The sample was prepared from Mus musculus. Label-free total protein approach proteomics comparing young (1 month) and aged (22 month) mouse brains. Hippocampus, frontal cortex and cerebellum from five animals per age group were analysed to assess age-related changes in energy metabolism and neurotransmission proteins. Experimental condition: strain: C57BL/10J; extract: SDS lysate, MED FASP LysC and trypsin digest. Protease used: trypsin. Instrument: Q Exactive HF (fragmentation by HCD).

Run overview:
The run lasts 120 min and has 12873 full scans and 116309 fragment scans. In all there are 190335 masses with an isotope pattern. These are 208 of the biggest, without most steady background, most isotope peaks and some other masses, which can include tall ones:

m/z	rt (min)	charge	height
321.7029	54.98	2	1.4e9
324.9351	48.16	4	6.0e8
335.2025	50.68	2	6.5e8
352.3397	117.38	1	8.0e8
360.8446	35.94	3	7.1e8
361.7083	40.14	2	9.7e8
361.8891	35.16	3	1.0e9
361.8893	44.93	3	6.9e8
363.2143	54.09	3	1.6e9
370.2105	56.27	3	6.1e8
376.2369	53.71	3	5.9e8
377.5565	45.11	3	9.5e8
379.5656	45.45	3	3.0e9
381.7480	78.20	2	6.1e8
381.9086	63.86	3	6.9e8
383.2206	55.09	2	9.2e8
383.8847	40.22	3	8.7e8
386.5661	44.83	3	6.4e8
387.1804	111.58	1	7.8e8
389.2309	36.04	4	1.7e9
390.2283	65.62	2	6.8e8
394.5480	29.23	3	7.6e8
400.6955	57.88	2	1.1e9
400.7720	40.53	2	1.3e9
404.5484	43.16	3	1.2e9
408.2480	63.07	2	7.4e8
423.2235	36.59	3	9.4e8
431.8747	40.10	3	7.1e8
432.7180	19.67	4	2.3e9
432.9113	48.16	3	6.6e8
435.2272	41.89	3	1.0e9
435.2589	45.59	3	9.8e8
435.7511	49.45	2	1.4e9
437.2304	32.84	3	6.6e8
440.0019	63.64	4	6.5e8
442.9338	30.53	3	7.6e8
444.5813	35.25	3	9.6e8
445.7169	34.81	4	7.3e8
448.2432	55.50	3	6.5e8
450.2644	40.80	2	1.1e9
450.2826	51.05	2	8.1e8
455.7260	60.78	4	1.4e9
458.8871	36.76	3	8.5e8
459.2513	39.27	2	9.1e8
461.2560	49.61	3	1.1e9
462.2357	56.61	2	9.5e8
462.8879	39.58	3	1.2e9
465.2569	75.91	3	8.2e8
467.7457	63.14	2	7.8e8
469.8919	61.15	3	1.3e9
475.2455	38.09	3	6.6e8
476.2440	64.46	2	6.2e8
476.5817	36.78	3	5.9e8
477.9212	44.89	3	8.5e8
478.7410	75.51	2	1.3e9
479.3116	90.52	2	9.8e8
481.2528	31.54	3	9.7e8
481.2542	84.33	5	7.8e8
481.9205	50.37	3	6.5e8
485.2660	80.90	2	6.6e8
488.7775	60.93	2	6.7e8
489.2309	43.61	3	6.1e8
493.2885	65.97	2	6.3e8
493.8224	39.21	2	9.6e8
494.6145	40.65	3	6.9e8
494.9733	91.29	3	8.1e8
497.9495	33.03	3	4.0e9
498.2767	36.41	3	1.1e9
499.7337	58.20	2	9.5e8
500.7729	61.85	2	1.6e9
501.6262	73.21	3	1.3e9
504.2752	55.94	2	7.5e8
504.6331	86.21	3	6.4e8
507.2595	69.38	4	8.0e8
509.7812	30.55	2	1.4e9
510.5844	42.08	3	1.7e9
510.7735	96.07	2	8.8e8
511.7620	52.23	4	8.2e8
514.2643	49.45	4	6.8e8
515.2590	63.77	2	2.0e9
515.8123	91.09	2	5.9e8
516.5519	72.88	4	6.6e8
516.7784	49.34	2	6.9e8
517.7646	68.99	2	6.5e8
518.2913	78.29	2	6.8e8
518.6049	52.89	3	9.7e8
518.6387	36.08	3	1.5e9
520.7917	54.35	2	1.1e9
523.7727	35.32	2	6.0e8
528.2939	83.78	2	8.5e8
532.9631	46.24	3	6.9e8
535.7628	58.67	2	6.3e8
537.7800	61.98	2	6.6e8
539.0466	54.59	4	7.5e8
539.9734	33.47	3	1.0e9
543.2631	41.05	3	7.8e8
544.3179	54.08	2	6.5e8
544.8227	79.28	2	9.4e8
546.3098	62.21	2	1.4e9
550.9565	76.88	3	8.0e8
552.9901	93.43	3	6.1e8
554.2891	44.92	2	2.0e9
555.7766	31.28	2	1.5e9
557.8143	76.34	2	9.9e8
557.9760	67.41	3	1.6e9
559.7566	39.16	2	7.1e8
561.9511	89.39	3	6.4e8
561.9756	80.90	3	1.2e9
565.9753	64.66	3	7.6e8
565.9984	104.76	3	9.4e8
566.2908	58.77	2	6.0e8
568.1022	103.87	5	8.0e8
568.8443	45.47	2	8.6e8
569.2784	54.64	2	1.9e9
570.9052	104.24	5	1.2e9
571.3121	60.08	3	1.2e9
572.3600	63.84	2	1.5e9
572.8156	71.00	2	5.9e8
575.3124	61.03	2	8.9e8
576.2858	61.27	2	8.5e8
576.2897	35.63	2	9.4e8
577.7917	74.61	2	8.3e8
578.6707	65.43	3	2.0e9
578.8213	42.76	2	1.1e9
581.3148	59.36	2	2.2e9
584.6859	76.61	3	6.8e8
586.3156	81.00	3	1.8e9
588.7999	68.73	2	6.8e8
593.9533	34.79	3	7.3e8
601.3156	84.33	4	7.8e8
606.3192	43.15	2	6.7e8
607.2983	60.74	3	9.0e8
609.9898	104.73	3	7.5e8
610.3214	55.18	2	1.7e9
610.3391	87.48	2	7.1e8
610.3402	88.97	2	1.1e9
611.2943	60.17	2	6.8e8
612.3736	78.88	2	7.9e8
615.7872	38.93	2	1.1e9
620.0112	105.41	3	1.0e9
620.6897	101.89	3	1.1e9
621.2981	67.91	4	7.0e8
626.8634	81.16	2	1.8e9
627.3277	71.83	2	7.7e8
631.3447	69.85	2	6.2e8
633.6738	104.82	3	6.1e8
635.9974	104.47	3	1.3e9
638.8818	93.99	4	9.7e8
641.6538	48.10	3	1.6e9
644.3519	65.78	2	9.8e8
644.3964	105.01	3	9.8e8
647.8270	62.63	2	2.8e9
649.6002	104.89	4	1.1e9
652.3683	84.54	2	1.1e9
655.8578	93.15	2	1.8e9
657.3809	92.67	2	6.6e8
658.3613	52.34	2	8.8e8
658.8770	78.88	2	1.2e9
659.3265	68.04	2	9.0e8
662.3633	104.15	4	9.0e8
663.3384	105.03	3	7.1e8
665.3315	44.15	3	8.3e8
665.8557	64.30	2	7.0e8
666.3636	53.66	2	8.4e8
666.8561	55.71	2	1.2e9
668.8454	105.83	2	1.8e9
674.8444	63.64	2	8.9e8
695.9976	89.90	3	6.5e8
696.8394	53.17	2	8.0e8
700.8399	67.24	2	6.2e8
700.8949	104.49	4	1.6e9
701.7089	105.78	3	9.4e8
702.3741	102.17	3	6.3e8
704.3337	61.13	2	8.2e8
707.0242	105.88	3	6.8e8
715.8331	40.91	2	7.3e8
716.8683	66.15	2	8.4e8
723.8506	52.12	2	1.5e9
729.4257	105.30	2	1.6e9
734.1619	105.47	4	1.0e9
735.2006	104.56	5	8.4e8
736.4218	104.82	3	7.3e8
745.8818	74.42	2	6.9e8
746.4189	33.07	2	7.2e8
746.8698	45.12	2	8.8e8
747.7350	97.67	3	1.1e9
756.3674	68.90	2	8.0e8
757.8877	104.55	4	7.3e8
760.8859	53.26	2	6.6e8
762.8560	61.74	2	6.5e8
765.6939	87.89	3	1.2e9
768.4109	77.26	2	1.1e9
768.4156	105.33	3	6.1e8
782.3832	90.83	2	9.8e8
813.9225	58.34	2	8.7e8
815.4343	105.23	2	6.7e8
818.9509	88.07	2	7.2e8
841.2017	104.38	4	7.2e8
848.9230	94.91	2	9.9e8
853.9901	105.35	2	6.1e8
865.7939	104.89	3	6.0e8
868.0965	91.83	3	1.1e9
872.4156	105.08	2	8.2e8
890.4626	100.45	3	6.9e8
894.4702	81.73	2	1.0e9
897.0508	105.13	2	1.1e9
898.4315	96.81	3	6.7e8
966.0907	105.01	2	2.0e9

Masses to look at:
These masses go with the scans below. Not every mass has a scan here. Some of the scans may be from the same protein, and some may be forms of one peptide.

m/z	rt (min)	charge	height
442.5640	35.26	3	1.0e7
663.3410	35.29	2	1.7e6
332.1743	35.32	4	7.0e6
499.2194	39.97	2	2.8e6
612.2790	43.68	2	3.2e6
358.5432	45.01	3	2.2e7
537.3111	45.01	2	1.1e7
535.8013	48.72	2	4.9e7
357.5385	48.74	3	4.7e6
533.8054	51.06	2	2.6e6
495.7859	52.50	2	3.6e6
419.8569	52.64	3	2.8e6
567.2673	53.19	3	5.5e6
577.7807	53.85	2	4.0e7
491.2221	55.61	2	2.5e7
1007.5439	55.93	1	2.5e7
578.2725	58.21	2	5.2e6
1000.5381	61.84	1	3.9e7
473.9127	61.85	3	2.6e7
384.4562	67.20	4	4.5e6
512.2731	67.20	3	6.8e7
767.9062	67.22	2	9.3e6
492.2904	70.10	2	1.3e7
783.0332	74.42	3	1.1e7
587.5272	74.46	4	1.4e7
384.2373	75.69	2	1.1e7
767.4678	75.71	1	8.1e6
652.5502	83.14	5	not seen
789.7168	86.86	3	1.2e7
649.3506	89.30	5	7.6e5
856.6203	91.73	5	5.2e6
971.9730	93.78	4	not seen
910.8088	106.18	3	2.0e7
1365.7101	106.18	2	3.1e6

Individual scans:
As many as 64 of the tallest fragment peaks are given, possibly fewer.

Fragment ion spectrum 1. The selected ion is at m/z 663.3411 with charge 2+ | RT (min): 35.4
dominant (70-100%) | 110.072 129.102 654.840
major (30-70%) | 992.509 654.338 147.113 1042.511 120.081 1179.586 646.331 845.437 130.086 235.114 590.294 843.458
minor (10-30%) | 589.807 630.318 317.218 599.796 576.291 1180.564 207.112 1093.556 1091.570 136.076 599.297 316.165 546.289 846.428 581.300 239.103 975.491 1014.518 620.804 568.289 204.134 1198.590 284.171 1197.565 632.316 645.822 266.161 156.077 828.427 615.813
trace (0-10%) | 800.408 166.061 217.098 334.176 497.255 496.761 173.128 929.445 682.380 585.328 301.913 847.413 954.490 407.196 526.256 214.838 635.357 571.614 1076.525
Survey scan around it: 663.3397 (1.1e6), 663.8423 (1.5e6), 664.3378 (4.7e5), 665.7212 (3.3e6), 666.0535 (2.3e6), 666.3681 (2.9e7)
Fragment annotation: 147.113 (y1), 284.171 (y2), 682.380 (y5), 845.437 (y6), 992.509 (y7), 496.761 (y7 2+), 1091.570 (y8), 546.289 (y8 2+), 589.807 (y9 2+), 334.176 (b3), 800.408 (b6), 1042.511 (b8), 590.294 (b9 2+), 129.102 (y1-H2O), 130.086 (y1-NH3), 266.161 (y2-H2O), 975.491 (y7-NH3), 581.300 (y9-NH3 2+), 217.098 (b2-H2O), 316.165 (b3-H2O), 207.112 (a2), 1014.518 (a8), 654.338 (parent-H2O 2+), 110.072 (H immonium), 120.081 (F immonium), 136.076 (Y immonium), 654.840 (parent-H2O 2+ 13C)
Possible identities:
1. FSVFYRNQHK | 99%
Protein: Phytanoyl-CoA hydroxylase-interacting protein-like (Phyhipl, Q8BGT8)

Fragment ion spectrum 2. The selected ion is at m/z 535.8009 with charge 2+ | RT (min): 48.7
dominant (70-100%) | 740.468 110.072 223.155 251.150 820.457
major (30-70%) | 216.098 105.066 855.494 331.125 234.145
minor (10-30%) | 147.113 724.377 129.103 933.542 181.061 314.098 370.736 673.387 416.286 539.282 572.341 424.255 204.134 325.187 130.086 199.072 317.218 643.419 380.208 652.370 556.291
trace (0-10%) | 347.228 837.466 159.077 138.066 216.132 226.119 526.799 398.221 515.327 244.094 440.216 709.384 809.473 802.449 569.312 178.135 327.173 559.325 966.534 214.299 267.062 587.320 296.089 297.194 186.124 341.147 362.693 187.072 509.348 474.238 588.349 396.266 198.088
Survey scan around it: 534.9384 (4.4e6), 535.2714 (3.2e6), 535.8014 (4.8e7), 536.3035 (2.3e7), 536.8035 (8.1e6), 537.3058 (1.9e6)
Fragment annotation: 147.113 (y1), 234.145 (y2), 347.228 (y3), 572.341 (y6), 673.387 (y7), 820.457 (y8), 933.542 (y9), 251.150 (b2), 398.221 (b3), 556.291 (b5), 327.173 (b6 2+), 724.377 (b7), 362.693 (b7 2+), 837.466 (b8), 129.103 (y1-H2O), 130.086 (y1-NH3), 216.132 (y2-H2O), 802.449 (y8-H2O), 380.208 (b3-H2O), 223.155 (a2), 809.473 (a8), 526.799 (parent-H2O 2+), 159.077 (internal-TG), 226.119 (internal-GPA), 110.072 (H immonium)
Possible identities:
1. HLFTGPALSK | 90%
Protein: Fumarylacetoacetase (Fah, P35505)

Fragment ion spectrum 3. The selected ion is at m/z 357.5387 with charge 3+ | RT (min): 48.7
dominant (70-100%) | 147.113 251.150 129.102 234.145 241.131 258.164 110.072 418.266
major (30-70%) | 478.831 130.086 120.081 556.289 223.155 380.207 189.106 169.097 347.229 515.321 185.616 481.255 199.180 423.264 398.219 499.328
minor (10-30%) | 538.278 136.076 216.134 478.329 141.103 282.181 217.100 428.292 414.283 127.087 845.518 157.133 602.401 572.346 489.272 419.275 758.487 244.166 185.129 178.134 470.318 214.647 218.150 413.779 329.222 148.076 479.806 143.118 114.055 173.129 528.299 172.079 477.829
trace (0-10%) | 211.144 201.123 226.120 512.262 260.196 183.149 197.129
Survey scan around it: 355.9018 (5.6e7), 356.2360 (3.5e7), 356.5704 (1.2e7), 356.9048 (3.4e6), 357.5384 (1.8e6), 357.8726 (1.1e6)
The same neutral mass as scan 2, at another charge and at about the same time. Recurring here: that scan's b2, b3, b5, y1, y2, y3 and y6.
Fragment annotation: 147.113 (y1), 234.145 (y2), 347.229 (y3), 418.266 (y4), 515.321 (y5), 258.164 (y5 2+), 572.346 (y6), 251.150 (b2), 398.219 (b3), 556.289 (b5), 129.102 (y1-H2O), 130.086 (y1-NH3), 216.134 (y2-H2O), 329.222 (y3-H2O), 201.123 (y4-NH3 2+), 380.207 (b3-H2O), 481.255 (b4-H2O), 241.131 (b4-H2O 2+), 538.278 (b5-H2O), 223.155 (a2), 141.103 (internal-PA-CO), 157.133 (internal-AL-CO), 169.097 (internal-PA), 185.129 (internal-AL), 226.120 (internal-GPA), 282.181 (internal-PAL), 110.072 (H immonium), 120.081 (F immonium)
Possible identities:
1. HLFTGPALSK | 99%
Protein: Fumarylacetoacetase (Fah, P35505)

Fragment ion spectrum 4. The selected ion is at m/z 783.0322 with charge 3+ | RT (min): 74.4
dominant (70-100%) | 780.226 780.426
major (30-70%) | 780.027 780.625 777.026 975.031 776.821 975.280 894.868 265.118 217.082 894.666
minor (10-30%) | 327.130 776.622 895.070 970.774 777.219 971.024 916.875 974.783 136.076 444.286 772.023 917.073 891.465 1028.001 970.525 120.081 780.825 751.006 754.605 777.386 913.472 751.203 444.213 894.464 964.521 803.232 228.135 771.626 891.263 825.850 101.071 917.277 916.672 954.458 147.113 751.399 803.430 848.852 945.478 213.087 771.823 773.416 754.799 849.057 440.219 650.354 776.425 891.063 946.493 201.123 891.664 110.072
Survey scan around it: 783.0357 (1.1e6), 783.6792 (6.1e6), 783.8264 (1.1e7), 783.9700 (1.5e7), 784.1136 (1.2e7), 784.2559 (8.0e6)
Fragment annotation: 147.113 (y1), 444.286 (y4), 945.478 (y9), 954.458 (y16 2+), 1028.001 (y17 2+), 265.118 (a2), 777.026 (parent-H2O 3+), 101.071 (Q immonium), 110.072 (H immonium), 120.081 (F immonium), 136.076 (Y immonium)
Possible identities:
1. EYFDYVREHYGNAMQPSIK | 90%
Protein: Phytanoyl-CoA hydroxylase-interacting protein-like (Phyhipl, Q8BGT8)

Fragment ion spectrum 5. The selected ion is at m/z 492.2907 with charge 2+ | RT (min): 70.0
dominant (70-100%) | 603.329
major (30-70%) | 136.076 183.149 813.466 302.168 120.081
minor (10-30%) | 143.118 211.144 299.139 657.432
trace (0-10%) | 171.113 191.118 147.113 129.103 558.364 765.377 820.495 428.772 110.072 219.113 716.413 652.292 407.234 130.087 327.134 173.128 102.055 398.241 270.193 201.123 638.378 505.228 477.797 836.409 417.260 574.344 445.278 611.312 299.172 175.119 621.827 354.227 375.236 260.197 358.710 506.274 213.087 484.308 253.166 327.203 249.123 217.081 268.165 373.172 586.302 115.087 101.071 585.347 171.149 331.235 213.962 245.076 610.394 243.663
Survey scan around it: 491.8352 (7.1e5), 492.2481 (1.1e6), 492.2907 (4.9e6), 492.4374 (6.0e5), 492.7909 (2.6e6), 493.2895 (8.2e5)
Fragment annotation: 175.119 (y1), 375.236 (y3), 506.274 (y4), 603.329 (y5), 302.168 (y5 2+), 716.413 (y6), 358.710 (y6 2+), 813.466 (y7), 407.234 (y7 2+), 171.113 (b2), 268.165 (b3), 586.302 (y5-NH3), 143.118 (a2)
Possible identities:
1. AVPLPMTVR | 99%
Protein: Phytanoyl-CoA hydroxylase-interacting protein-like (Phyhipl, Q8BGT8) (or a close relative)

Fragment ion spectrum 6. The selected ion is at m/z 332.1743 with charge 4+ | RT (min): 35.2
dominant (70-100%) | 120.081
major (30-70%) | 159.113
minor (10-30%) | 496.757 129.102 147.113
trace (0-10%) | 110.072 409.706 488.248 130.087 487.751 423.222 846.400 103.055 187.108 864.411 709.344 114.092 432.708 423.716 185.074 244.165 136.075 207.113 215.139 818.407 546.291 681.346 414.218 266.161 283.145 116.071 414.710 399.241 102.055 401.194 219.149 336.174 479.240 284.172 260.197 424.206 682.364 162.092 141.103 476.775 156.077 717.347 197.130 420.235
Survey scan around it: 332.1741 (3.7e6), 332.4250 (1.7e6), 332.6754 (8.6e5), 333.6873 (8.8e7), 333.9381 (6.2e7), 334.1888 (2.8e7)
The same neutral mass as scan 1, at another charge and at about the same time. Recurring here: that scan's y1, y2, y7 2+ and y8 2+.
Fragment annotation: 147.113 (y1), 284.172 (y2), 423.222 (y6 2+), 496.757 (y7 2+), 546.291 (y8 2+), 129.102 (y1-H2O), 130.087 (y1-NH3), 266.161 (y2-H2O), 414.710 (y6-NH3 2+), 488.248 (y7-NH3 2+), 207.113 (a2), 159.113 (internal-SV-CO), 187.108 (internal-SV), 110.072 (H immonium), 120.081 (F immonium), 136.075 (Y immonium)
Possible identities:
1. FSVFYRNQHK | 99%
Protein: Phytanoyl-CoA hydroxylase-interacting protein-like (Phyhipl, Q8BGT8)

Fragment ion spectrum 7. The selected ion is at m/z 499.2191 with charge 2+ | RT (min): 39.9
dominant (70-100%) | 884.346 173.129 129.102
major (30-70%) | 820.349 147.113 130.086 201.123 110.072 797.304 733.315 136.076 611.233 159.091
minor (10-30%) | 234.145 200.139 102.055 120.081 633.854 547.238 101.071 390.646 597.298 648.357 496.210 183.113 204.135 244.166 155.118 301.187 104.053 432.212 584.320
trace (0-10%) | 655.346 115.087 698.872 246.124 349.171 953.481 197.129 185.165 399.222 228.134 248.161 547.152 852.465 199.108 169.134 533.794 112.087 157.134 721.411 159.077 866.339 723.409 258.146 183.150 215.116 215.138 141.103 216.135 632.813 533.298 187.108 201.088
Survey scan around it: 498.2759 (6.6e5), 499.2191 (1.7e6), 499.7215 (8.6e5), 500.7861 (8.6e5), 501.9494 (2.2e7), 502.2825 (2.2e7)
Fragment annotation: 147.113 (y1), 234.145 (y2), 349.171 (y3), 496.210 (y4), 611.233 (y5), 884.346 (y7), 201.123 (b2), 129.102 (y1-H2O), 130.086 (y1-NH3), 216.135 (y2-H2O), 432.212 (y4-CH4SO), 547.238 (y5-CH4SO), 733.315 (y6-CH4SO), 390.646 (y6-NH3 2+), 820.349 (y7-CH4SO), 866.339 (y7-H2O), 183.113 (b2-H2O), 173.129 (a2), 104.053 (M immonium), 159.091 (W immonium)
Possible identities:
1. ISWDM(ox)DSK | 99%
Protein: Phytanoyl-CoA hydroxylase-interacting protein-like (Phyhipl, Q8BGT8)

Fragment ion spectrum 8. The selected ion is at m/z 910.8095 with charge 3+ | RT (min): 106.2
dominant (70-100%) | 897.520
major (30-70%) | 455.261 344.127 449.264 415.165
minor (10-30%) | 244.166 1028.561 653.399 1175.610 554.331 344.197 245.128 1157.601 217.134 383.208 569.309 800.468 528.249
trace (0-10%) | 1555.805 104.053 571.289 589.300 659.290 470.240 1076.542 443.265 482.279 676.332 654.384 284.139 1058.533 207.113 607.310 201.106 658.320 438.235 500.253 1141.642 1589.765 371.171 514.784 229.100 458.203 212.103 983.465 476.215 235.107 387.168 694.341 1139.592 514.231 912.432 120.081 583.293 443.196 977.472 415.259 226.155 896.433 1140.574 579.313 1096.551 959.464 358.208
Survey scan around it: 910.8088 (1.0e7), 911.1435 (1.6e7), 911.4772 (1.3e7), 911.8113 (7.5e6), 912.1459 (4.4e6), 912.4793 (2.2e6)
Fragment annotation: 244.166 (y2), 358.208 (y3), 455.261 (y4), 554.331 (y5), 653.399 (y6), 800.468 (y7), 897.520 (y8), 449.264 (y8 2+), 1028.561 (y9), 514.784 (y9 2+), 1141.642 (y10), 1555.805 (y14), 235.107 (b2), 607.310 (b6), 694.341 (b7), 977.472 (b9), 1076.542 (b10), 1175.610 (b11), 1589.765 (b15), 226.155 (y2-H2O), 438.235 (y4-NH3), 476.215 (b5-H2O), 589.300 (b6-H2O), 676.332 (b7-H2O), 959.464 (b9-H2O), 1058.533 (b10-H2O), 1157.601 (b11-H2O), 207.113 (a2), 579.313 (a6), 201.106 (internal-PM-CO), 212.103 (internal-PN), 217.134 (internal-PF-CO), 229.100 (internal-PM), 245.128 (internal-PF), 284.139 (internal-PW), 344.127 (internal-PMD), 344.197 (internal-PFV), 371.171 (internal-SPW), 383.208 (internal-PWV), 415.165 (internal-PMDA), 443.196 (internal-VPMD), 443.265 (internal-PFVV), 470.240 (internal-SPWV), 482.279 (internal-PWVV), 528.249 (internal-PMDAL), 659.290 (internal-PMDALM), 104.053 (M immonium), 120.081 (F immonium)
Possible identities:
1. SFGTTISPWVVPMDALMPFVVPNPK | 99%
Protein: Fumarylacetoacetase (Fah, P35505)

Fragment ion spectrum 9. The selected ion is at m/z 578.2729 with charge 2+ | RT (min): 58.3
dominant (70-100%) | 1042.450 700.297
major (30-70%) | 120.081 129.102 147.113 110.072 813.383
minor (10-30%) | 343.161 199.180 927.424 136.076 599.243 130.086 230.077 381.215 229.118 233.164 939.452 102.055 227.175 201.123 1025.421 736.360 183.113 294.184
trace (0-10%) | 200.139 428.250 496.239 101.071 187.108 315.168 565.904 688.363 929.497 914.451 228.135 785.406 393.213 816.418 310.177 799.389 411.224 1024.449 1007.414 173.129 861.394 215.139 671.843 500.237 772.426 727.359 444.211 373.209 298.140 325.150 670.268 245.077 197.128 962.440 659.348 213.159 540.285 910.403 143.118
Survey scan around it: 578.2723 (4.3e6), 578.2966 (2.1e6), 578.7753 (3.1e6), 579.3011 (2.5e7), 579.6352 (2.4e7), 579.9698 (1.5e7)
Fragment annotation: 147.113 (y1), 294.184 (y2), 381.215 (y3), 496.239 (y4), 599.243 (y5), 700.297 (y6), 813.383 (y7), 927.424 (y8), 1042.450 (y9), 229.118 (b2), 343.161 (b3), 129.102 (y1-H2O), 130.086 (y1-NH3), 910.403 (y8-NH3), 1024.449 (y9-H2O), 1025.421 (y9-NH3), 325.150 (b3-H2O), 201.123 (a2), 315.168 (a3), 197.128 (internal-IT-H2O), 200.139 (internal-NI-CO), 215.139 (internal-IT), 228.135 (internal-NI), 230.077 (internal-N(deam)N), 444.211 (internal-N(deam)NIT), 120.081 (F immonium)
Possible identities:
1. IN(deam)NITCDSFK | 99%
Protein: Phytanoyl-CoA hydroxylase-interacting protein-like (Phyhipl, Q8BGT8)

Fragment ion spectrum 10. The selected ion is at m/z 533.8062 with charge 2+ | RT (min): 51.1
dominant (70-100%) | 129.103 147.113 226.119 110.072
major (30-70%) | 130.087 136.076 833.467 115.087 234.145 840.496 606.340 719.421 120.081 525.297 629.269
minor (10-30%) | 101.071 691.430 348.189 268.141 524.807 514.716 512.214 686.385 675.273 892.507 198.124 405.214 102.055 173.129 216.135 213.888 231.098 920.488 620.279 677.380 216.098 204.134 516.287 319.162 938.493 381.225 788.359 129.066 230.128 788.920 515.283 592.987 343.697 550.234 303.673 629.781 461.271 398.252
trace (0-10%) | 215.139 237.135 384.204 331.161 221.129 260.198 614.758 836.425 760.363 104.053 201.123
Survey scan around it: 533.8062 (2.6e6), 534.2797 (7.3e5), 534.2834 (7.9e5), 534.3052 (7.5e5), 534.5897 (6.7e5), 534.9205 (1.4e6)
Fragment annotation: 147.113 (y1), 234.145 (y2), 348.189 (y3), 461.271 (y4), 686.385 (y6), 343.697 (y6 2+), 268.141 (b2), 381.225 (b3), 606.340 (b5), 303.673 (b5 2+), 719.421 (b6), 833.467 (b7), 920.488 (b8), 129.103 (y1-H2O), 130.087 (y1-NH3), 216.135 (y2-H2O), 331.161 (y3-NH3), 691.430 (a6), 892.507 (a8), 525.297 (parent-NH3 2+), 101.071 (Q immonium)
Possible identities:
1. (pyro)-QRLPQLNSK | 99%
Protein: Phytanoyl-CoA hydroxylase-interacting protein-like (Phyhipl, Q8BGT8)

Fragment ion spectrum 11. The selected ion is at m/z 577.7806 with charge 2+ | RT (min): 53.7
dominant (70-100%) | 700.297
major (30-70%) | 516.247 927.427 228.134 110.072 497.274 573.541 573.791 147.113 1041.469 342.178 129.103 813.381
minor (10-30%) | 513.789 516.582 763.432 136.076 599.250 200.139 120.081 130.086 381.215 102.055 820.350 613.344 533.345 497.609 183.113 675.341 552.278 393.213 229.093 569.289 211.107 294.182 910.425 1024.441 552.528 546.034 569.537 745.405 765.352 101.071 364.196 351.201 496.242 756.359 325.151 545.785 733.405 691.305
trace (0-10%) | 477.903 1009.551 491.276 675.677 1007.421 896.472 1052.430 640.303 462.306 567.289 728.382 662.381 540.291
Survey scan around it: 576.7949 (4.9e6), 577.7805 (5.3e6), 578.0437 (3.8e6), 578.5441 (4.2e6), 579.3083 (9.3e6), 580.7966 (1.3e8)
Against scan 9, this peptide measures about 0.98 Da lighter. Recurring here: scan 9's y1, y2, y3, y4, y5, y6, y7 and y8. Shifted by that mass: scan 9's b2 to 228.134, b3 to 342.178, y9 to 1041.469.
Fragment annotation: 147.113 (y1), 294.182 (y2), 381.215 (y3), 496.242 (y4), 599.250 (y5), 700.297 (y6), 813.381 (y7), 927.427 (y8), 1041.469 (y9), 228.134 (b2), 342.178 (b3), 129.103 (y1-H2O), 130.086 (y1-NH3), 1024.441 (y9-NH3), 211.107 (b2-NH3), 325.151 (b3-NH3), 200.139 (a2), 120.081 (F immonium)
Possible identities:
1. INNITCDSFK | 99%
Protein: Phytanoyl-CoA hydroxylase-interacting protein-like (Phyhipl, Q8BGT8)

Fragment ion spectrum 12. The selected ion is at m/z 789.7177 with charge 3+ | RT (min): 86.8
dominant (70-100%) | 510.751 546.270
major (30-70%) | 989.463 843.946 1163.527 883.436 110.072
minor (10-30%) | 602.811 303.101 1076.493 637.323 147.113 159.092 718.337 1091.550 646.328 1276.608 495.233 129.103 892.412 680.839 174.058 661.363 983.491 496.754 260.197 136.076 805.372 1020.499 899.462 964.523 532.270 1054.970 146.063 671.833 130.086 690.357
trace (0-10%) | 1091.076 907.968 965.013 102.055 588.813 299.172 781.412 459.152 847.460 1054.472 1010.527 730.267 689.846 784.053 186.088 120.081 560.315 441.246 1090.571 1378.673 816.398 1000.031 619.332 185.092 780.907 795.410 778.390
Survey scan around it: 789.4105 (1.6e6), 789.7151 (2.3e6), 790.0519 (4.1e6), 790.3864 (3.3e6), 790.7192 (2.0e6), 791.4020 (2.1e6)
Fragment annotation: 147.113 (y1), 260.197 (y2), 805.372 (y7), 892.412 (y8), 989.463 (y9), 495.233 (y9 2+), 1076.493 (y10), 1163.527 (y11), 1276.608 (y12), 983.491 (y18 2+), 174.058 (b1), 303.101 (b2), 883.436 (b7), 1020.499 (b8), 510.751 (b8 2+), 546.270 (b9 2+), 602.811 (b10 2+), 646.328 (b11 2+), 1378.673 (b12), 689.846 (b12 2+), 1054.472 (b19 2+), 129.103 (y1-H2O), 130.086 (y1-NH3), 680.839 (b12-H2O 2+), 816.398 (b15-H2O 2+), 146.063 (a1), 185.092 (internal-SP), 459.152 (internal-PCEE), 619.332 (internal-PRLDH), 102.055 (E immonium), 110.072 (H immonium), 1054.970 (b19 2+ 13C)
Possible identities:
1. (ac)-MEVPRLDHALSSPSSPCEEIK | 99%
Protein: Phytanoyl-CoA hydroxylase-interacting protein-like (Phyhipl, Q8BGT8)

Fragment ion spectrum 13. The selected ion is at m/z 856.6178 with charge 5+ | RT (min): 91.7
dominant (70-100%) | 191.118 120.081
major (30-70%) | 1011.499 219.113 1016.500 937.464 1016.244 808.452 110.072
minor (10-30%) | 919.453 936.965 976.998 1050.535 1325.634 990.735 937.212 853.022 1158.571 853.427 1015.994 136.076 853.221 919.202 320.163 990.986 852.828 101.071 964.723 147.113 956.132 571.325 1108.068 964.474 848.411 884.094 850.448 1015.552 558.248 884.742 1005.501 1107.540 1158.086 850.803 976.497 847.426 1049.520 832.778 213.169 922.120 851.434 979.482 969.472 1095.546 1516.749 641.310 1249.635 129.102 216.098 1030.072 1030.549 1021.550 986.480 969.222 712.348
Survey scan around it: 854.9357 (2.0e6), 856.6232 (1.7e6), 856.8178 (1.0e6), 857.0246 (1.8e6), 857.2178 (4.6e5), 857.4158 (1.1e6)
Fragment annotation: 147.113 (y1), 808.452 (y7), 1021.550 (y9), 976.497 (y17 2+), 1107.540 (y19 2+), 1158.086 (y20 2+), 1325.634 (y23 2+), 884.094 (y23 3+), 1516.749 (y27 2+), 1011.499 (y27 3+), 219.113 (b2), 320.163 (b3), 129.102 (y1-H2O), 558.248 (b11-H2O 2+), 191.118 (a2), 852.828 (parent-H2O 5+), 853.022 (parent-NH3 5+), 216.098 (internal-SQ), 101.071 (Q immonium), 110.072 (H immonium), 120.081 (F immonium), 136.076 (Y immonium), 853.221 (parent-NH3 5+ 13C), 853.427 (parent-NH3 5+ 13C2), 976.998 (y17 2+ 13C)
Possible identities:
1. AFTSQASATMHLPATIGDYTDFYSSRQHATNVGIMFRGK selected as M+1 | 85%
Protein: Fumarylacetoacetase (Fah, P35505)

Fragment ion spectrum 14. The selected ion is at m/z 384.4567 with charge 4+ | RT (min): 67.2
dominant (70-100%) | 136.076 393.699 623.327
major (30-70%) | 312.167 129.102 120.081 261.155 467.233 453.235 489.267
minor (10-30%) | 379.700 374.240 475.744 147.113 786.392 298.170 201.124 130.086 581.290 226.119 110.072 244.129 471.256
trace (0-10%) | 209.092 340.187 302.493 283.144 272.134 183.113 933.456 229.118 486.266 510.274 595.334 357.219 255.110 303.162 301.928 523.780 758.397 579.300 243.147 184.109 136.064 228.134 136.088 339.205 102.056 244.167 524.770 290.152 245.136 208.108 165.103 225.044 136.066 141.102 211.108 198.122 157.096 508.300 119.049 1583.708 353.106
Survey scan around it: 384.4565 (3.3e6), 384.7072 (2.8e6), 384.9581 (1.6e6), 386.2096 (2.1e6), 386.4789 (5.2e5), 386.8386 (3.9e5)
Fragment annotation: 147.113 (y1), 261.155 (y2), 374.240 (y3), 489.267 (y4), 245.136 (y4 2+), 272.134 (b2), 486.266 (b4), 623.327 (b5), 312.167 (b5 2+), 786.392 (b6), 393.699 (b6 2+), 933.456 (b7), 467.233 (b7 2+), 523.780 (b8 2+), 581.290 (b9 2+), 129.102 (y1-H2O), 130.086 (y1-NH3), 243.147 (y2-H2O), 244.129 (y2-NH3), 471.256 (y4-H2O), 255.110 (b2-NH3), 184.109 (b3-H2O 2+), 303.162 (b5-H2O 2+), 595.334 (a5), 758.397 (a6), 201.124 (internal-ID-CO), 228.134 (internal-LN), 229.118 (internal-ID), 508.300 (internal-RITH), 110.072 (H immonium), 120.081 (F immonium), 136.076 (Y immonium)
Possible identities:
1. DRITHYFIDLNK | 99%
Protein: Phytanoyl-CoA hydroxylase-interacting protein-like (Phyhipl, Q8BGT8)

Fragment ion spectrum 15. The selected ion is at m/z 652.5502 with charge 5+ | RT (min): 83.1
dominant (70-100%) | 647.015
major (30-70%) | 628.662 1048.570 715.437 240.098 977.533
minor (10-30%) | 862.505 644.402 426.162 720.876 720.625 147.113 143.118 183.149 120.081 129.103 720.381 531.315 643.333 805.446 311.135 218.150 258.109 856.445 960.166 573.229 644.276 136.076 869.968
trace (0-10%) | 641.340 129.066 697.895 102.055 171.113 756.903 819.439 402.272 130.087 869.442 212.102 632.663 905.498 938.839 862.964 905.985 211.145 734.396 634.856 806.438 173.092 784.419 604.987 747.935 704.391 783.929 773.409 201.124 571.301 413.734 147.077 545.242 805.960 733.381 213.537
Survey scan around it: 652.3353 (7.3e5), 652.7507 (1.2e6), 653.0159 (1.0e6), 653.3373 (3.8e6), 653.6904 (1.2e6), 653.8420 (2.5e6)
Fragment annotation: 147.113 (y1), 704.391 (y7), 819.439 (y15 2+), 960.166 (y25 3+), 171.113 (b2), 129.103 (y1-H2O), 130.087 (y1-NH3), 143.118 (a2), 102.055 (E immonium), 120.081 (F immonium), 136.076 (Y immonium)
Possible identities:
1. AVPLPM(ox)TVRGHWFLSPRTEYTVAVQTASK | 60%
Protein: Phytanoyl-CoA hydroxylase-interacting protein-like (Phyhipl, Q8BGT8), if the peptide is right
Further peaks fit a co-eluting peptide: EQADFAIEALAK/2 at m/z 653.34, with 218.150 (y2), 258.109 (b2), 402.272 (y4), 531.315 (y5), 644.402 (y6), 715.437 (y7), 862.505 (y8), 977.533 (y9), 1048.570 (y10)

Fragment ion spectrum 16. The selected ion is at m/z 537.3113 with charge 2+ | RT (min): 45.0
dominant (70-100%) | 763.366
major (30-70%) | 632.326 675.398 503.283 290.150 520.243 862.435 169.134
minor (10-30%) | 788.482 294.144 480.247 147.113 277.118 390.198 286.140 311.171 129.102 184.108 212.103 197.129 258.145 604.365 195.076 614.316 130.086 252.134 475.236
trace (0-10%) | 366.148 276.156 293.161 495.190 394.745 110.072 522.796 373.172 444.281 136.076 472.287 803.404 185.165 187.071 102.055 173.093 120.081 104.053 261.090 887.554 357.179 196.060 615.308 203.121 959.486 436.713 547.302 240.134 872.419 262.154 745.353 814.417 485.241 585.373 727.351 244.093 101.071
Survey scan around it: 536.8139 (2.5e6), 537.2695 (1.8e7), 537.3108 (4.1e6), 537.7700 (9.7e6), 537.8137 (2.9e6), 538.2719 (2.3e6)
Fragment annotation: 147.113 (y1), 604.365 (y5), 675.398 (y6), 788.482 (y7), 394.745 (y7 2+), 887.554 (y8), 444.281 (y8 2+), 187.071 (b2), 286.140 (b3), 129.102 (y1-H2O), 130.086 (y1-NH3), 258.145 (a3), 104.053 (M immonium)
Possible identities:
1. ADVIAGRMLK | 99%
Protein: Phytanoyl-CoA hydroxylase-interacting protein-like (Phyhipl, Q8BGT8)
Further peaks fit a co-eluting peptide: NPVMELNEK/2 at m/z 537.27, with 212.103 (b2), 276.156 (y2), 311.171 (b3), 390.198 (y3), 503.283 (y4), 632.326 (y5), 763.366 (y6), 862.435 (y7), 959.486 (y8)

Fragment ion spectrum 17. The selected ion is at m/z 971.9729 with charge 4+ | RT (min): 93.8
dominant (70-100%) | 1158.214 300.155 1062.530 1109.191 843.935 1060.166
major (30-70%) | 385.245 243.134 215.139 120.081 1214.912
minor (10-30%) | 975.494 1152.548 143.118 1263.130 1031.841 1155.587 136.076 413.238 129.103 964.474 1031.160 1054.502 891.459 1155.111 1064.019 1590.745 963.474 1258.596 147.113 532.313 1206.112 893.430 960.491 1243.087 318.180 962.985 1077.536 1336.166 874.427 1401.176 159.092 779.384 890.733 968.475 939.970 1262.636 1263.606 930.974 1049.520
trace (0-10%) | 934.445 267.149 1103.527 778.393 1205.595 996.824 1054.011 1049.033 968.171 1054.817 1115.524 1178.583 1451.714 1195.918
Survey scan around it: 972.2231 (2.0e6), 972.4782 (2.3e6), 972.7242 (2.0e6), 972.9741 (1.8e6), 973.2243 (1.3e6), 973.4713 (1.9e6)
Fragment annotation: 147.113 (y1), 843.935 (y14 2+), 1062.530 (y18 2+), 1262.636 (y22 2+), 1336.166 (y23 2+), 996.824 (y26 3+), 1031.160 (y27 3+), 1060.166 (y28 3+), 1109.191 (y29 3+), 1158.214 (y30 3+), 1195.918 (y31 3+), 1214.912 (y32 3+), 243.134 (b2), 300.155 (b3), 413.238 (b4), 129.103 (y1-H2O), 1054.011 (y18-NH3 2+), 215.139 (a2), 385.245 (a4), 318.180 (internal-GIF), 120.081 (F immonium), 136.076 (Y immonium), 1263.130 (y22 2+ 13C)
Possible identities:
1. LEGIFFSCSTEFNTGKPPQDSPYGRYRFEIAAEK | 90%
Protein: Phytanoyl-CoA hydroxylase-interacting protein-like (Phyhipl, Q8BGT8)

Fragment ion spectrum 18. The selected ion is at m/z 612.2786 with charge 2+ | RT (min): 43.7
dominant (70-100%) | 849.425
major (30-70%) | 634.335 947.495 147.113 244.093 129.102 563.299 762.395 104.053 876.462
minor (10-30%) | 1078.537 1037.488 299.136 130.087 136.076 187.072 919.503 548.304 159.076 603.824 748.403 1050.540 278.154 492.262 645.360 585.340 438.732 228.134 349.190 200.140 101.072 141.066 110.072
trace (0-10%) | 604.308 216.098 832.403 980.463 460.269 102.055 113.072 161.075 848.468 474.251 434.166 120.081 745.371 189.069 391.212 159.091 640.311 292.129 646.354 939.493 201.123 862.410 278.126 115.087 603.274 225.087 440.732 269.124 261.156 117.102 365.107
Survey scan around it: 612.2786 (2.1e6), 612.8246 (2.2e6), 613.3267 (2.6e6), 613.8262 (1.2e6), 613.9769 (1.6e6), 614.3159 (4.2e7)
Fragment annotation: 278.126 (y2), 391.212 (y3), 492.262 (y4), 563.299 (y5), 634.335 (y6), 762.395 (y7), 849.425 (y8), 980.463 (y9), 1037.488 (y10), 187.072 (b2), 244.093 (b3), 474.251 (y4-H2O), 745.371 (y7-NH3), 832.403 (y8-NH3), 159.076 (a2), 216.098 (a3), 603.274 (parent-H2O 2+), 161.075 (internal-GM-CO), 189.069 (internal-GM), 101.072 (Q immonium), 102.055 (E immonium), 104.053 (M immonium)
Possible identities:
1. GEGMSQAATICR | 99%
Protein: Fumarylacetoacetase (Fah, P35505)
Further peaks fit a co-eluting peptide: ERLSVYQAMK/2 at m/z 612.83, with 147.113 (y1), 278.154 (y2), 349.190 (y3), 585.340 (b5), 640.311 (y5), 748.403 (b6), 876.462 (b7), 939.493 (y8), 947.495 (b8), 1078.537 (b9)

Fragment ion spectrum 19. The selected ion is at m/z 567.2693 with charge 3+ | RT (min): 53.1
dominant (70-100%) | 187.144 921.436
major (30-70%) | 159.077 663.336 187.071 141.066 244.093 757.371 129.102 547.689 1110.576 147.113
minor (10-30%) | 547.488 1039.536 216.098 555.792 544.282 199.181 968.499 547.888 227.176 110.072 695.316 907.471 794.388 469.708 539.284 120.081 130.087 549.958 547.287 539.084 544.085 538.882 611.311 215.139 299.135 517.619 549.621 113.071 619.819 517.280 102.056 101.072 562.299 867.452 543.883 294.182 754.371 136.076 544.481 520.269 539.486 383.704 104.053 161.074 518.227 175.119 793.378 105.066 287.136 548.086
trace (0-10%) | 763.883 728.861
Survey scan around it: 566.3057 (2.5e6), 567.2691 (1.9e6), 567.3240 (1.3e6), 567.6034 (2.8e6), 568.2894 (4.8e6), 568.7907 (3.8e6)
Against scan 18, the neutral mass is about 476.24 Da heavier. Shared peaks include scan 18's b2 and b3. Shifted by that mass: scan 18's y2 to 754.371 (y6 here), y3 to 867.452 (y7 here), y4 to 968.499 (y8 here), y5 to 1039.536 (y9 here), y6 to 1110.576 (y10 here).
Fragment annotation: 147.113 (y1), 294.182 (y2), 754.371 (y6), 867.452 (y7), 968.499 (y8), 1039.536 (y9), 520.269 (y9 2+), 1110.576 (y10), 555.792 (y10 2+), 619.819 (y11 2+), 663.336 (y12 2+), 728.861 (y13 2+), 757.371 (y14 2+), 187.071 (b2), 244.093 (b3), 129.102 (y1-H2O), 130.087 (y1-NH3), 611.311 (y11-NH3 2+), 159.077 (a2), 216.098 (a3), 287.136 (internal-SQA), 101.072 (Q immonium), 102.056 (E immonium), 104.053 (M immonium), 120.081 (F immonium)
Possible identities:
1. GEGMSQAATICRSNFK | 99%
Protein: Fumarylacetoacetase (Fah, P35505)

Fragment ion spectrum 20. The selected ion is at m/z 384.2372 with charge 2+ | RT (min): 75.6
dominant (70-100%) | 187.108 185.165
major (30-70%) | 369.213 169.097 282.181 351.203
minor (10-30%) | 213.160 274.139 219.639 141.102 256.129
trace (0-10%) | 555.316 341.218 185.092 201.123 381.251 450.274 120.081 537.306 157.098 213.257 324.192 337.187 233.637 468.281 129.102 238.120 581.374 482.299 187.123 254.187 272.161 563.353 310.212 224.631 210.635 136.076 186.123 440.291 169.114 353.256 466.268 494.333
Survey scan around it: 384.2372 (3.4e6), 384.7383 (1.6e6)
Fragment annotation: 187.108 (y2), 274.139 (y3), 555.316 (y6), 213.160 (b2), 310.212 (b3), 381.251 (b4), 494.333 (b5), 169.097 (y2-H2O), 256.129 (y3-H2O), 369.213 (y4-H2O), 537.306 (y6-H2O), 563.353 (b6-H2O), 185.165 (a2), 353.256 (a4), 157.098 (internal-SP-CO), 185.092 (internal-SP), 201.123 (internal-LS), 272.161 (internal-ALS), 282.181 (internal-LPA), 466.268 (internal-PALSP)
Possible identities:
1. VLPALSPA | 99%
Protein: Fumarylacetoacetase (Fah, P35505)

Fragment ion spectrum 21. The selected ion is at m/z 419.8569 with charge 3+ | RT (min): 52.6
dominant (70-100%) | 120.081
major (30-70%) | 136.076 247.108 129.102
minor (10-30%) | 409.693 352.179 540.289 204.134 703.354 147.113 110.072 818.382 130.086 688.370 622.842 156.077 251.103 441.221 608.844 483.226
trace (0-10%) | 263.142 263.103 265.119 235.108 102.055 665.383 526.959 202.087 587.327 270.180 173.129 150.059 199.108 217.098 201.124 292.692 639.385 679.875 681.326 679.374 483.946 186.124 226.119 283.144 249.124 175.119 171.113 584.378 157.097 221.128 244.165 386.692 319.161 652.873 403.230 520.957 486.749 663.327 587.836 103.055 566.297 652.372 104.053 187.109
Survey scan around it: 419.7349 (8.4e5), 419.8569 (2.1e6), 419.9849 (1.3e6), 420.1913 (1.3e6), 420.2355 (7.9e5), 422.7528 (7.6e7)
Fragment annotation: 156.077 (y1), 441.221 (y3), 540.289 (y4), 703.354 (y5), 352.179 (y5 2+), 818.382 (y6), 409.693 (y6 2+), 483.226 (y7 2+), 102.055 (a1), 265.119 (a2), 235.108 (internal-FD-CO), 263.103 (internal-FD), 110.072 (H immonium), 120.081 (F immonium), 136.076 (Y immonium)
Possible identities:
1. EYFDYVREH | 99%
Protein: Phytanoyl-CoA hydroxylase-interacting protein-like (Phyhipl, Q8BGT8)

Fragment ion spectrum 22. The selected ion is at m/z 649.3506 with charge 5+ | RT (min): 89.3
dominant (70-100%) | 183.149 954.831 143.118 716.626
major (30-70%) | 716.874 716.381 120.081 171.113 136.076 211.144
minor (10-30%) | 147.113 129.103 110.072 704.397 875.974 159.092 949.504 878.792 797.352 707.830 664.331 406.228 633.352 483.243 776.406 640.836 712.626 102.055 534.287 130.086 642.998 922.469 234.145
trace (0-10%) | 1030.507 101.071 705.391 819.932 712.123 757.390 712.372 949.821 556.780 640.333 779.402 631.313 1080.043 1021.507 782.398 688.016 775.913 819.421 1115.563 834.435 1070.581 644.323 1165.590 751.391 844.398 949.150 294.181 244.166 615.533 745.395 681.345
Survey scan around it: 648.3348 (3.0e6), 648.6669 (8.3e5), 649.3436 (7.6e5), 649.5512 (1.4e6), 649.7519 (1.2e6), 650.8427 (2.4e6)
Fragment annotation: 147.113 (y1), 234.145 (y2), 406.228 (y4), 534.287 (y5), 633.352 (y6), 704.397 (y7), 775.913 (y14 2+), 819.421 (y15 2+), 875.974 (y16 2+), 949.504 (y17 2+), 878.792 (y23 3+), 922.469 (y24 3+), 954.831 (y25 3+), 171.113 (b2), 129.103 (y1-H2O), 130.086 (y1-NH3), 640.333 (y12-H2O 2+), 143.118 (a2), 183.149 (internal-PL-CO), 211.144 (internal-PL), 101.071 (Q immonium), 102.055 (E immonium), 110.072 (H immonium), 120.081 (F immonium), 136.076 (Y immonium), 159.092 (W immonium), 640.836 (y12-H2O 2+ 13C)
Possible identities:
1. AVPLPMTVRGHWFLSPRTEYTVAVQTASK | 99%
Protein: Phytanoyl-CoA hydroxylase-interacting protein-like (Phyhipl, Q8BGT8)

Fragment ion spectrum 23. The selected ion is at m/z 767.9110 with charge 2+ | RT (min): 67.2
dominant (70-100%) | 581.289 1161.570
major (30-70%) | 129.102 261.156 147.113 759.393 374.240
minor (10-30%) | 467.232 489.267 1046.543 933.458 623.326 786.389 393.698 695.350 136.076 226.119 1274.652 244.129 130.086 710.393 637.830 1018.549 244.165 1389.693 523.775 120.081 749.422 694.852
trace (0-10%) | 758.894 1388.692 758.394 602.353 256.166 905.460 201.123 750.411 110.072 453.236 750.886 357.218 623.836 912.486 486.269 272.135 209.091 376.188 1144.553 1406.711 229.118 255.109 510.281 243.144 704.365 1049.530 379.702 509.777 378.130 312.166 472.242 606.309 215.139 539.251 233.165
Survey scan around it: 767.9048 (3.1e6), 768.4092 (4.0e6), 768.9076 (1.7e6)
Same neutral mass as scan 14, in a different charge state and at about the same time. Recurring here: that scan's b7, b7 2+, b8 2+, b9 2+, y1, y2, y3 and y4.
Fragment annotation: 147.113 (y1), 261.156 (y2), 374.240 (y3), 489.267 (y4), 602.353 (y5), 749.422 (y6), 912.486 (y7), 710.393 (y11 2+), 272.135 (b2), 486.269 (b4), 623.326 (b5), 786.389 (b6), 393.698 (b6 2+), 933.458 (b7), 467.232 (b7 2+), 1046.543 (b8), 523.775 (b8 2+), 1161.570 (b9), 581.289 (b9 2+), 1274.652 (b10), 637.830 (b10 2+), 1388.692 (b11), 694.852 (b11 2+), 129.102 (y1-H2O), 130.086 (y1-NH3), 243.144 (y2-H2O), 244.129 (y2-NH3), 472.242 (y4-NH3), 255.109 (b2-NH3), 1144.553 (b9-NH3), 758.394 (a6), 905.460 (a7), 1018.549 (a8), 758.894 (parent-H2O 2+), 759.393 (parent-NH3 2+), 201.123 (internal-ID-CO), 215.139 (internal-IT), 229.118 (internal-ID), 376.188 (internal-FID), 539.251 (internal-YFID), 110.072 (H immonium), 120.081 (F immonium), 136.076 (Y immonium), 1389.693 (b11 13C)
Possible identities:
1. DRITHYFIDLNK | 90%
Protein: Phytanoyl-CoA hydroxylase-interacting protein-like (Phyhipl, Q8BGT8)

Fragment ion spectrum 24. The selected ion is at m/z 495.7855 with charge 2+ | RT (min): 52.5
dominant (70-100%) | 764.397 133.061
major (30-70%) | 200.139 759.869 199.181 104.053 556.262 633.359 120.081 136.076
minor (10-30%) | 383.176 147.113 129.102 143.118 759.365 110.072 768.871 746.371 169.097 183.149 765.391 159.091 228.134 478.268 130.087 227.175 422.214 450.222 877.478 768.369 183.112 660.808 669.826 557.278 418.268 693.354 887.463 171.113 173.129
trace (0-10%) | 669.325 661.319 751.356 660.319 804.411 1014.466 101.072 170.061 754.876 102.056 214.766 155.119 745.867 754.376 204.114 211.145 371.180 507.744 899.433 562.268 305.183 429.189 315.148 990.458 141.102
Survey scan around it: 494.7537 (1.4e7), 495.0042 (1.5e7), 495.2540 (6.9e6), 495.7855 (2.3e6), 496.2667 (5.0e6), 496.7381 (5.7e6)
Fragment annotation: 147.113 (y1), 478.268 (y4), 693.354 (y6), 764.397 (y7), 877.478 (y8), 227.175 (b2), 129.102 (y1-H2O), 130.087 (y1-NH3), 746.371 (y7-H2O), 199.181 (a2), 120.081 (F immonium)
Possible identities:
1. LLATNPSFK | 99%
Protein: Rho guanine nucleotide exchange factor 26 (Arhgef26, D3YYY8)

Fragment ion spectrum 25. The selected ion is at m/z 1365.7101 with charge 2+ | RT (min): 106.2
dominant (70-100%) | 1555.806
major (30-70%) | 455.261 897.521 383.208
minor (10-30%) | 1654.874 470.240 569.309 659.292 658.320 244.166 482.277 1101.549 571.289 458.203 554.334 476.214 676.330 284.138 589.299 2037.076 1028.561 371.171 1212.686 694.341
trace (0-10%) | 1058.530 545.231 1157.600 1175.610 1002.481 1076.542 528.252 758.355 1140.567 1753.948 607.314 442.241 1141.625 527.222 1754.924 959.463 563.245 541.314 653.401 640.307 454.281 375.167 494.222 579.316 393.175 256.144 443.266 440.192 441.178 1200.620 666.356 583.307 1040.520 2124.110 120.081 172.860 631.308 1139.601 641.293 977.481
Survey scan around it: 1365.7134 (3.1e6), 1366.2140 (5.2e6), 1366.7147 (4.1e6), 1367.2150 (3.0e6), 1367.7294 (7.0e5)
Same neutral mass as scan 8, in a different charge state and at about the same time. The peaks in common include that scan's b11, y2, y4, y5, y6, y8, y9 and y14.
Fragment annotation: 244.166 (y2), 455.261 (y4), 554.334 (y5), 653.401 (y6), 897.521 (y8), 1028.561 (y9), 1212.686 (y11), 1555.806 (y14), 1654.874 (y15), 1753.948 (y16), 2037.076 (y18), 2124.110 (y19), 393.175 (b4), 494.222 (b5), 607.314 (b6), 694.341 (b7), 977.481 (b9), 1076.542 (b10), 1175.610 (b11), 375.167 (b4-H2O), 476.214 (b5-H2O), 589.299 (b6-H2O), 676.330 (b7-H2O), 959.463 (b9-H2O), 1058.530 (b10-H2O), 1157.600 (b11-H2O), 579.316 (a6), 256.144 (internal-PW-CO), 284.138 (internal-PW), 371.171 (internal-SPW), 383.208 (internal-PWV), 443.266 (internal-PFVV), 470.240 (internal-SPWV), 482.277 (internal-PWVV), 528.252 (internal-PMDAL), 659.292 (internal-PMDALM), 120.081 (F immonium)
Possible identities:
1. SFGTTISPWVVPMDALMPFVVPNPK | 99%
Protein: Fumarylacetoacetase (Fah, P35505)

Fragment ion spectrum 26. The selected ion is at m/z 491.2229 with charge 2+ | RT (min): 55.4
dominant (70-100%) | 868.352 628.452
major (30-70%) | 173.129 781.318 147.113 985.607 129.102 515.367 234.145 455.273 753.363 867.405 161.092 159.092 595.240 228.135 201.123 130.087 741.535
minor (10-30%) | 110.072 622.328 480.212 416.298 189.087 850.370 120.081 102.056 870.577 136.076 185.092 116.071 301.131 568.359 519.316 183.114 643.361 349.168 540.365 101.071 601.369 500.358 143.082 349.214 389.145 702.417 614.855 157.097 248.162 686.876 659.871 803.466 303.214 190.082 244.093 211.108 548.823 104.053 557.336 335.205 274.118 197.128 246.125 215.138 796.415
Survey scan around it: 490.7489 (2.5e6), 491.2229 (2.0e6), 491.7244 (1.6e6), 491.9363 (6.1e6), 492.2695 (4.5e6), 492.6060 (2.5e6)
Relative to scan 7, this peptide measures about 15.99 Da lighter. Recurring here: that scan's b2, y1 and y2. Shifted by that mass: scan 7's y4 to 480.212, y5 to 595.240, y7 to 868.352.
Fragment annotation: 147.113 (y1), 234.145 (y2), 480.212 (y4), 595.240 (y5), 781.318 (y6), 868.352 (y7), 201.123 (b2), 129.102 (y1-H2O), 130.087 (y1-NH3), 183.114 (b2-H2O), 173.129 (a2), 389.145 (internal-SWD), 104.053 (M immonium), 159.092 (W immonium)
Possible identities:
1. ISWDMDSK | 99%
Protein: Phytanoyl-CoA hydroxylase-interacting protein-like (Phyhipl, Q8BGT8)

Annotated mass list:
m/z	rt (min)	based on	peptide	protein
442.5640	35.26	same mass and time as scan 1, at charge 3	FSVFYRNQHK	Phyhipl
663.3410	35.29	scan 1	FSVFYRNQHK	Phyhipl
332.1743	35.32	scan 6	FSVFYRNQHK	Phyhipl
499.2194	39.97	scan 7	ISWDM(ox)DSK	Phyhipl
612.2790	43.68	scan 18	GEGMSQAATICR	Fah
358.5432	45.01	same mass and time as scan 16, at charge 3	ADVIAGRMLK	Phyhipl
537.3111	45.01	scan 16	ADVIAGRMLK	Phyhipl
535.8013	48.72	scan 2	HLFTGPALSK	Fah
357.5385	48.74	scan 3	HLFTGPALSK	Fah
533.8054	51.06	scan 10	(pyro)-QRLPQLNSK	Phyhipl
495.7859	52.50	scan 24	LLATNPSFK	Arhgef26
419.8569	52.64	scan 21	EYFDYVREH	Phyhipl
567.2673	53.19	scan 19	GEGMSQAATICRSNFK	Fah
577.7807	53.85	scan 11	INNITCDSFK	Phyhipl
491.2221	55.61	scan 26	ISWDMDSK	Phyhipl
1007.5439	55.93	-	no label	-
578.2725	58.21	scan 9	IN(deam)NITCDSFK	Phyhipl
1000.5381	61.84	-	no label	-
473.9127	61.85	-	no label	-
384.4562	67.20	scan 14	DRITHYFIDLNK	Phyhipl
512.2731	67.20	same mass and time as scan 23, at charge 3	DRITHYFIDLNK	Phyhipl
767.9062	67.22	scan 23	DRITHYFIDLNK	Phyhipl
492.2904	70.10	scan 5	AVPLPMTVR	Phyhipl (or a close relative)
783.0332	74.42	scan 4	EYFDYVREHYGNAMQPSIK	Phyhipl
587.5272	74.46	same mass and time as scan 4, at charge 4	EYFDYVREHYGNAMQPSIK	Phyhipl
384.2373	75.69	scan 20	VLPALSPA	Fah
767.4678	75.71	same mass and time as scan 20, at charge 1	VLPALSPA	Fah
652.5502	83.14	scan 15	AVPLPM(ox)TVRGHWFLSPRTEYTVAVQTASK (uncertain)	Phyhipl, if the peptide is right
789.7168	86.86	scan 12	(ac)-MEVPRLDHALSSPSSPCEEIK	Phyhipl
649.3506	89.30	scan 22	AVPLPMTVRGHWFLSPRTEYTVAVQTASK	Phyhipl
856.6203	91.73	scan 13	AFTSQASATMHLPATIGDYTDFYSSRQHATNVGIMFRGK selected as M+1	Fah
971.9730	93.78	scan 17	LEGIFFSCSTEFNTGKPPQDSPYGRYRFEIAAEK	Phyhipl
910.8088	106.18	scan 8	SFGTTISPWVVPMDALMPFVVPNPK	Fah
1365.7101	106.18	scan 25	SFGTTISPWVVPMDALMPFVVPNPK	Fah

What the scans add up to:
- Scans 1, 4, 5, 6, 7, 9, 10, 11, 12, 14, 16, 17, 21, 22, 23 and 26: 12 peptides of Phytanoyl-CoA hydroxylase-interacting protein-like (Phyhipl, Q8BGT8). These scans cover residues 1-21, 57-74, 77-88, 110-138, 172-210, 224-257 and 297-305 of its 375 residues. 1 of the peptides could also come from a close relative. Scan 15 may belong here too.
- Scans 2, 3, 8, 13, 18, 19, 20 and 25: 6 peptides of Fumarylacetoacetase (Fah, P35505). These scans cover residues 48-57, 106-144, 254-278, 305-320 and 412-419 of its 419 residues.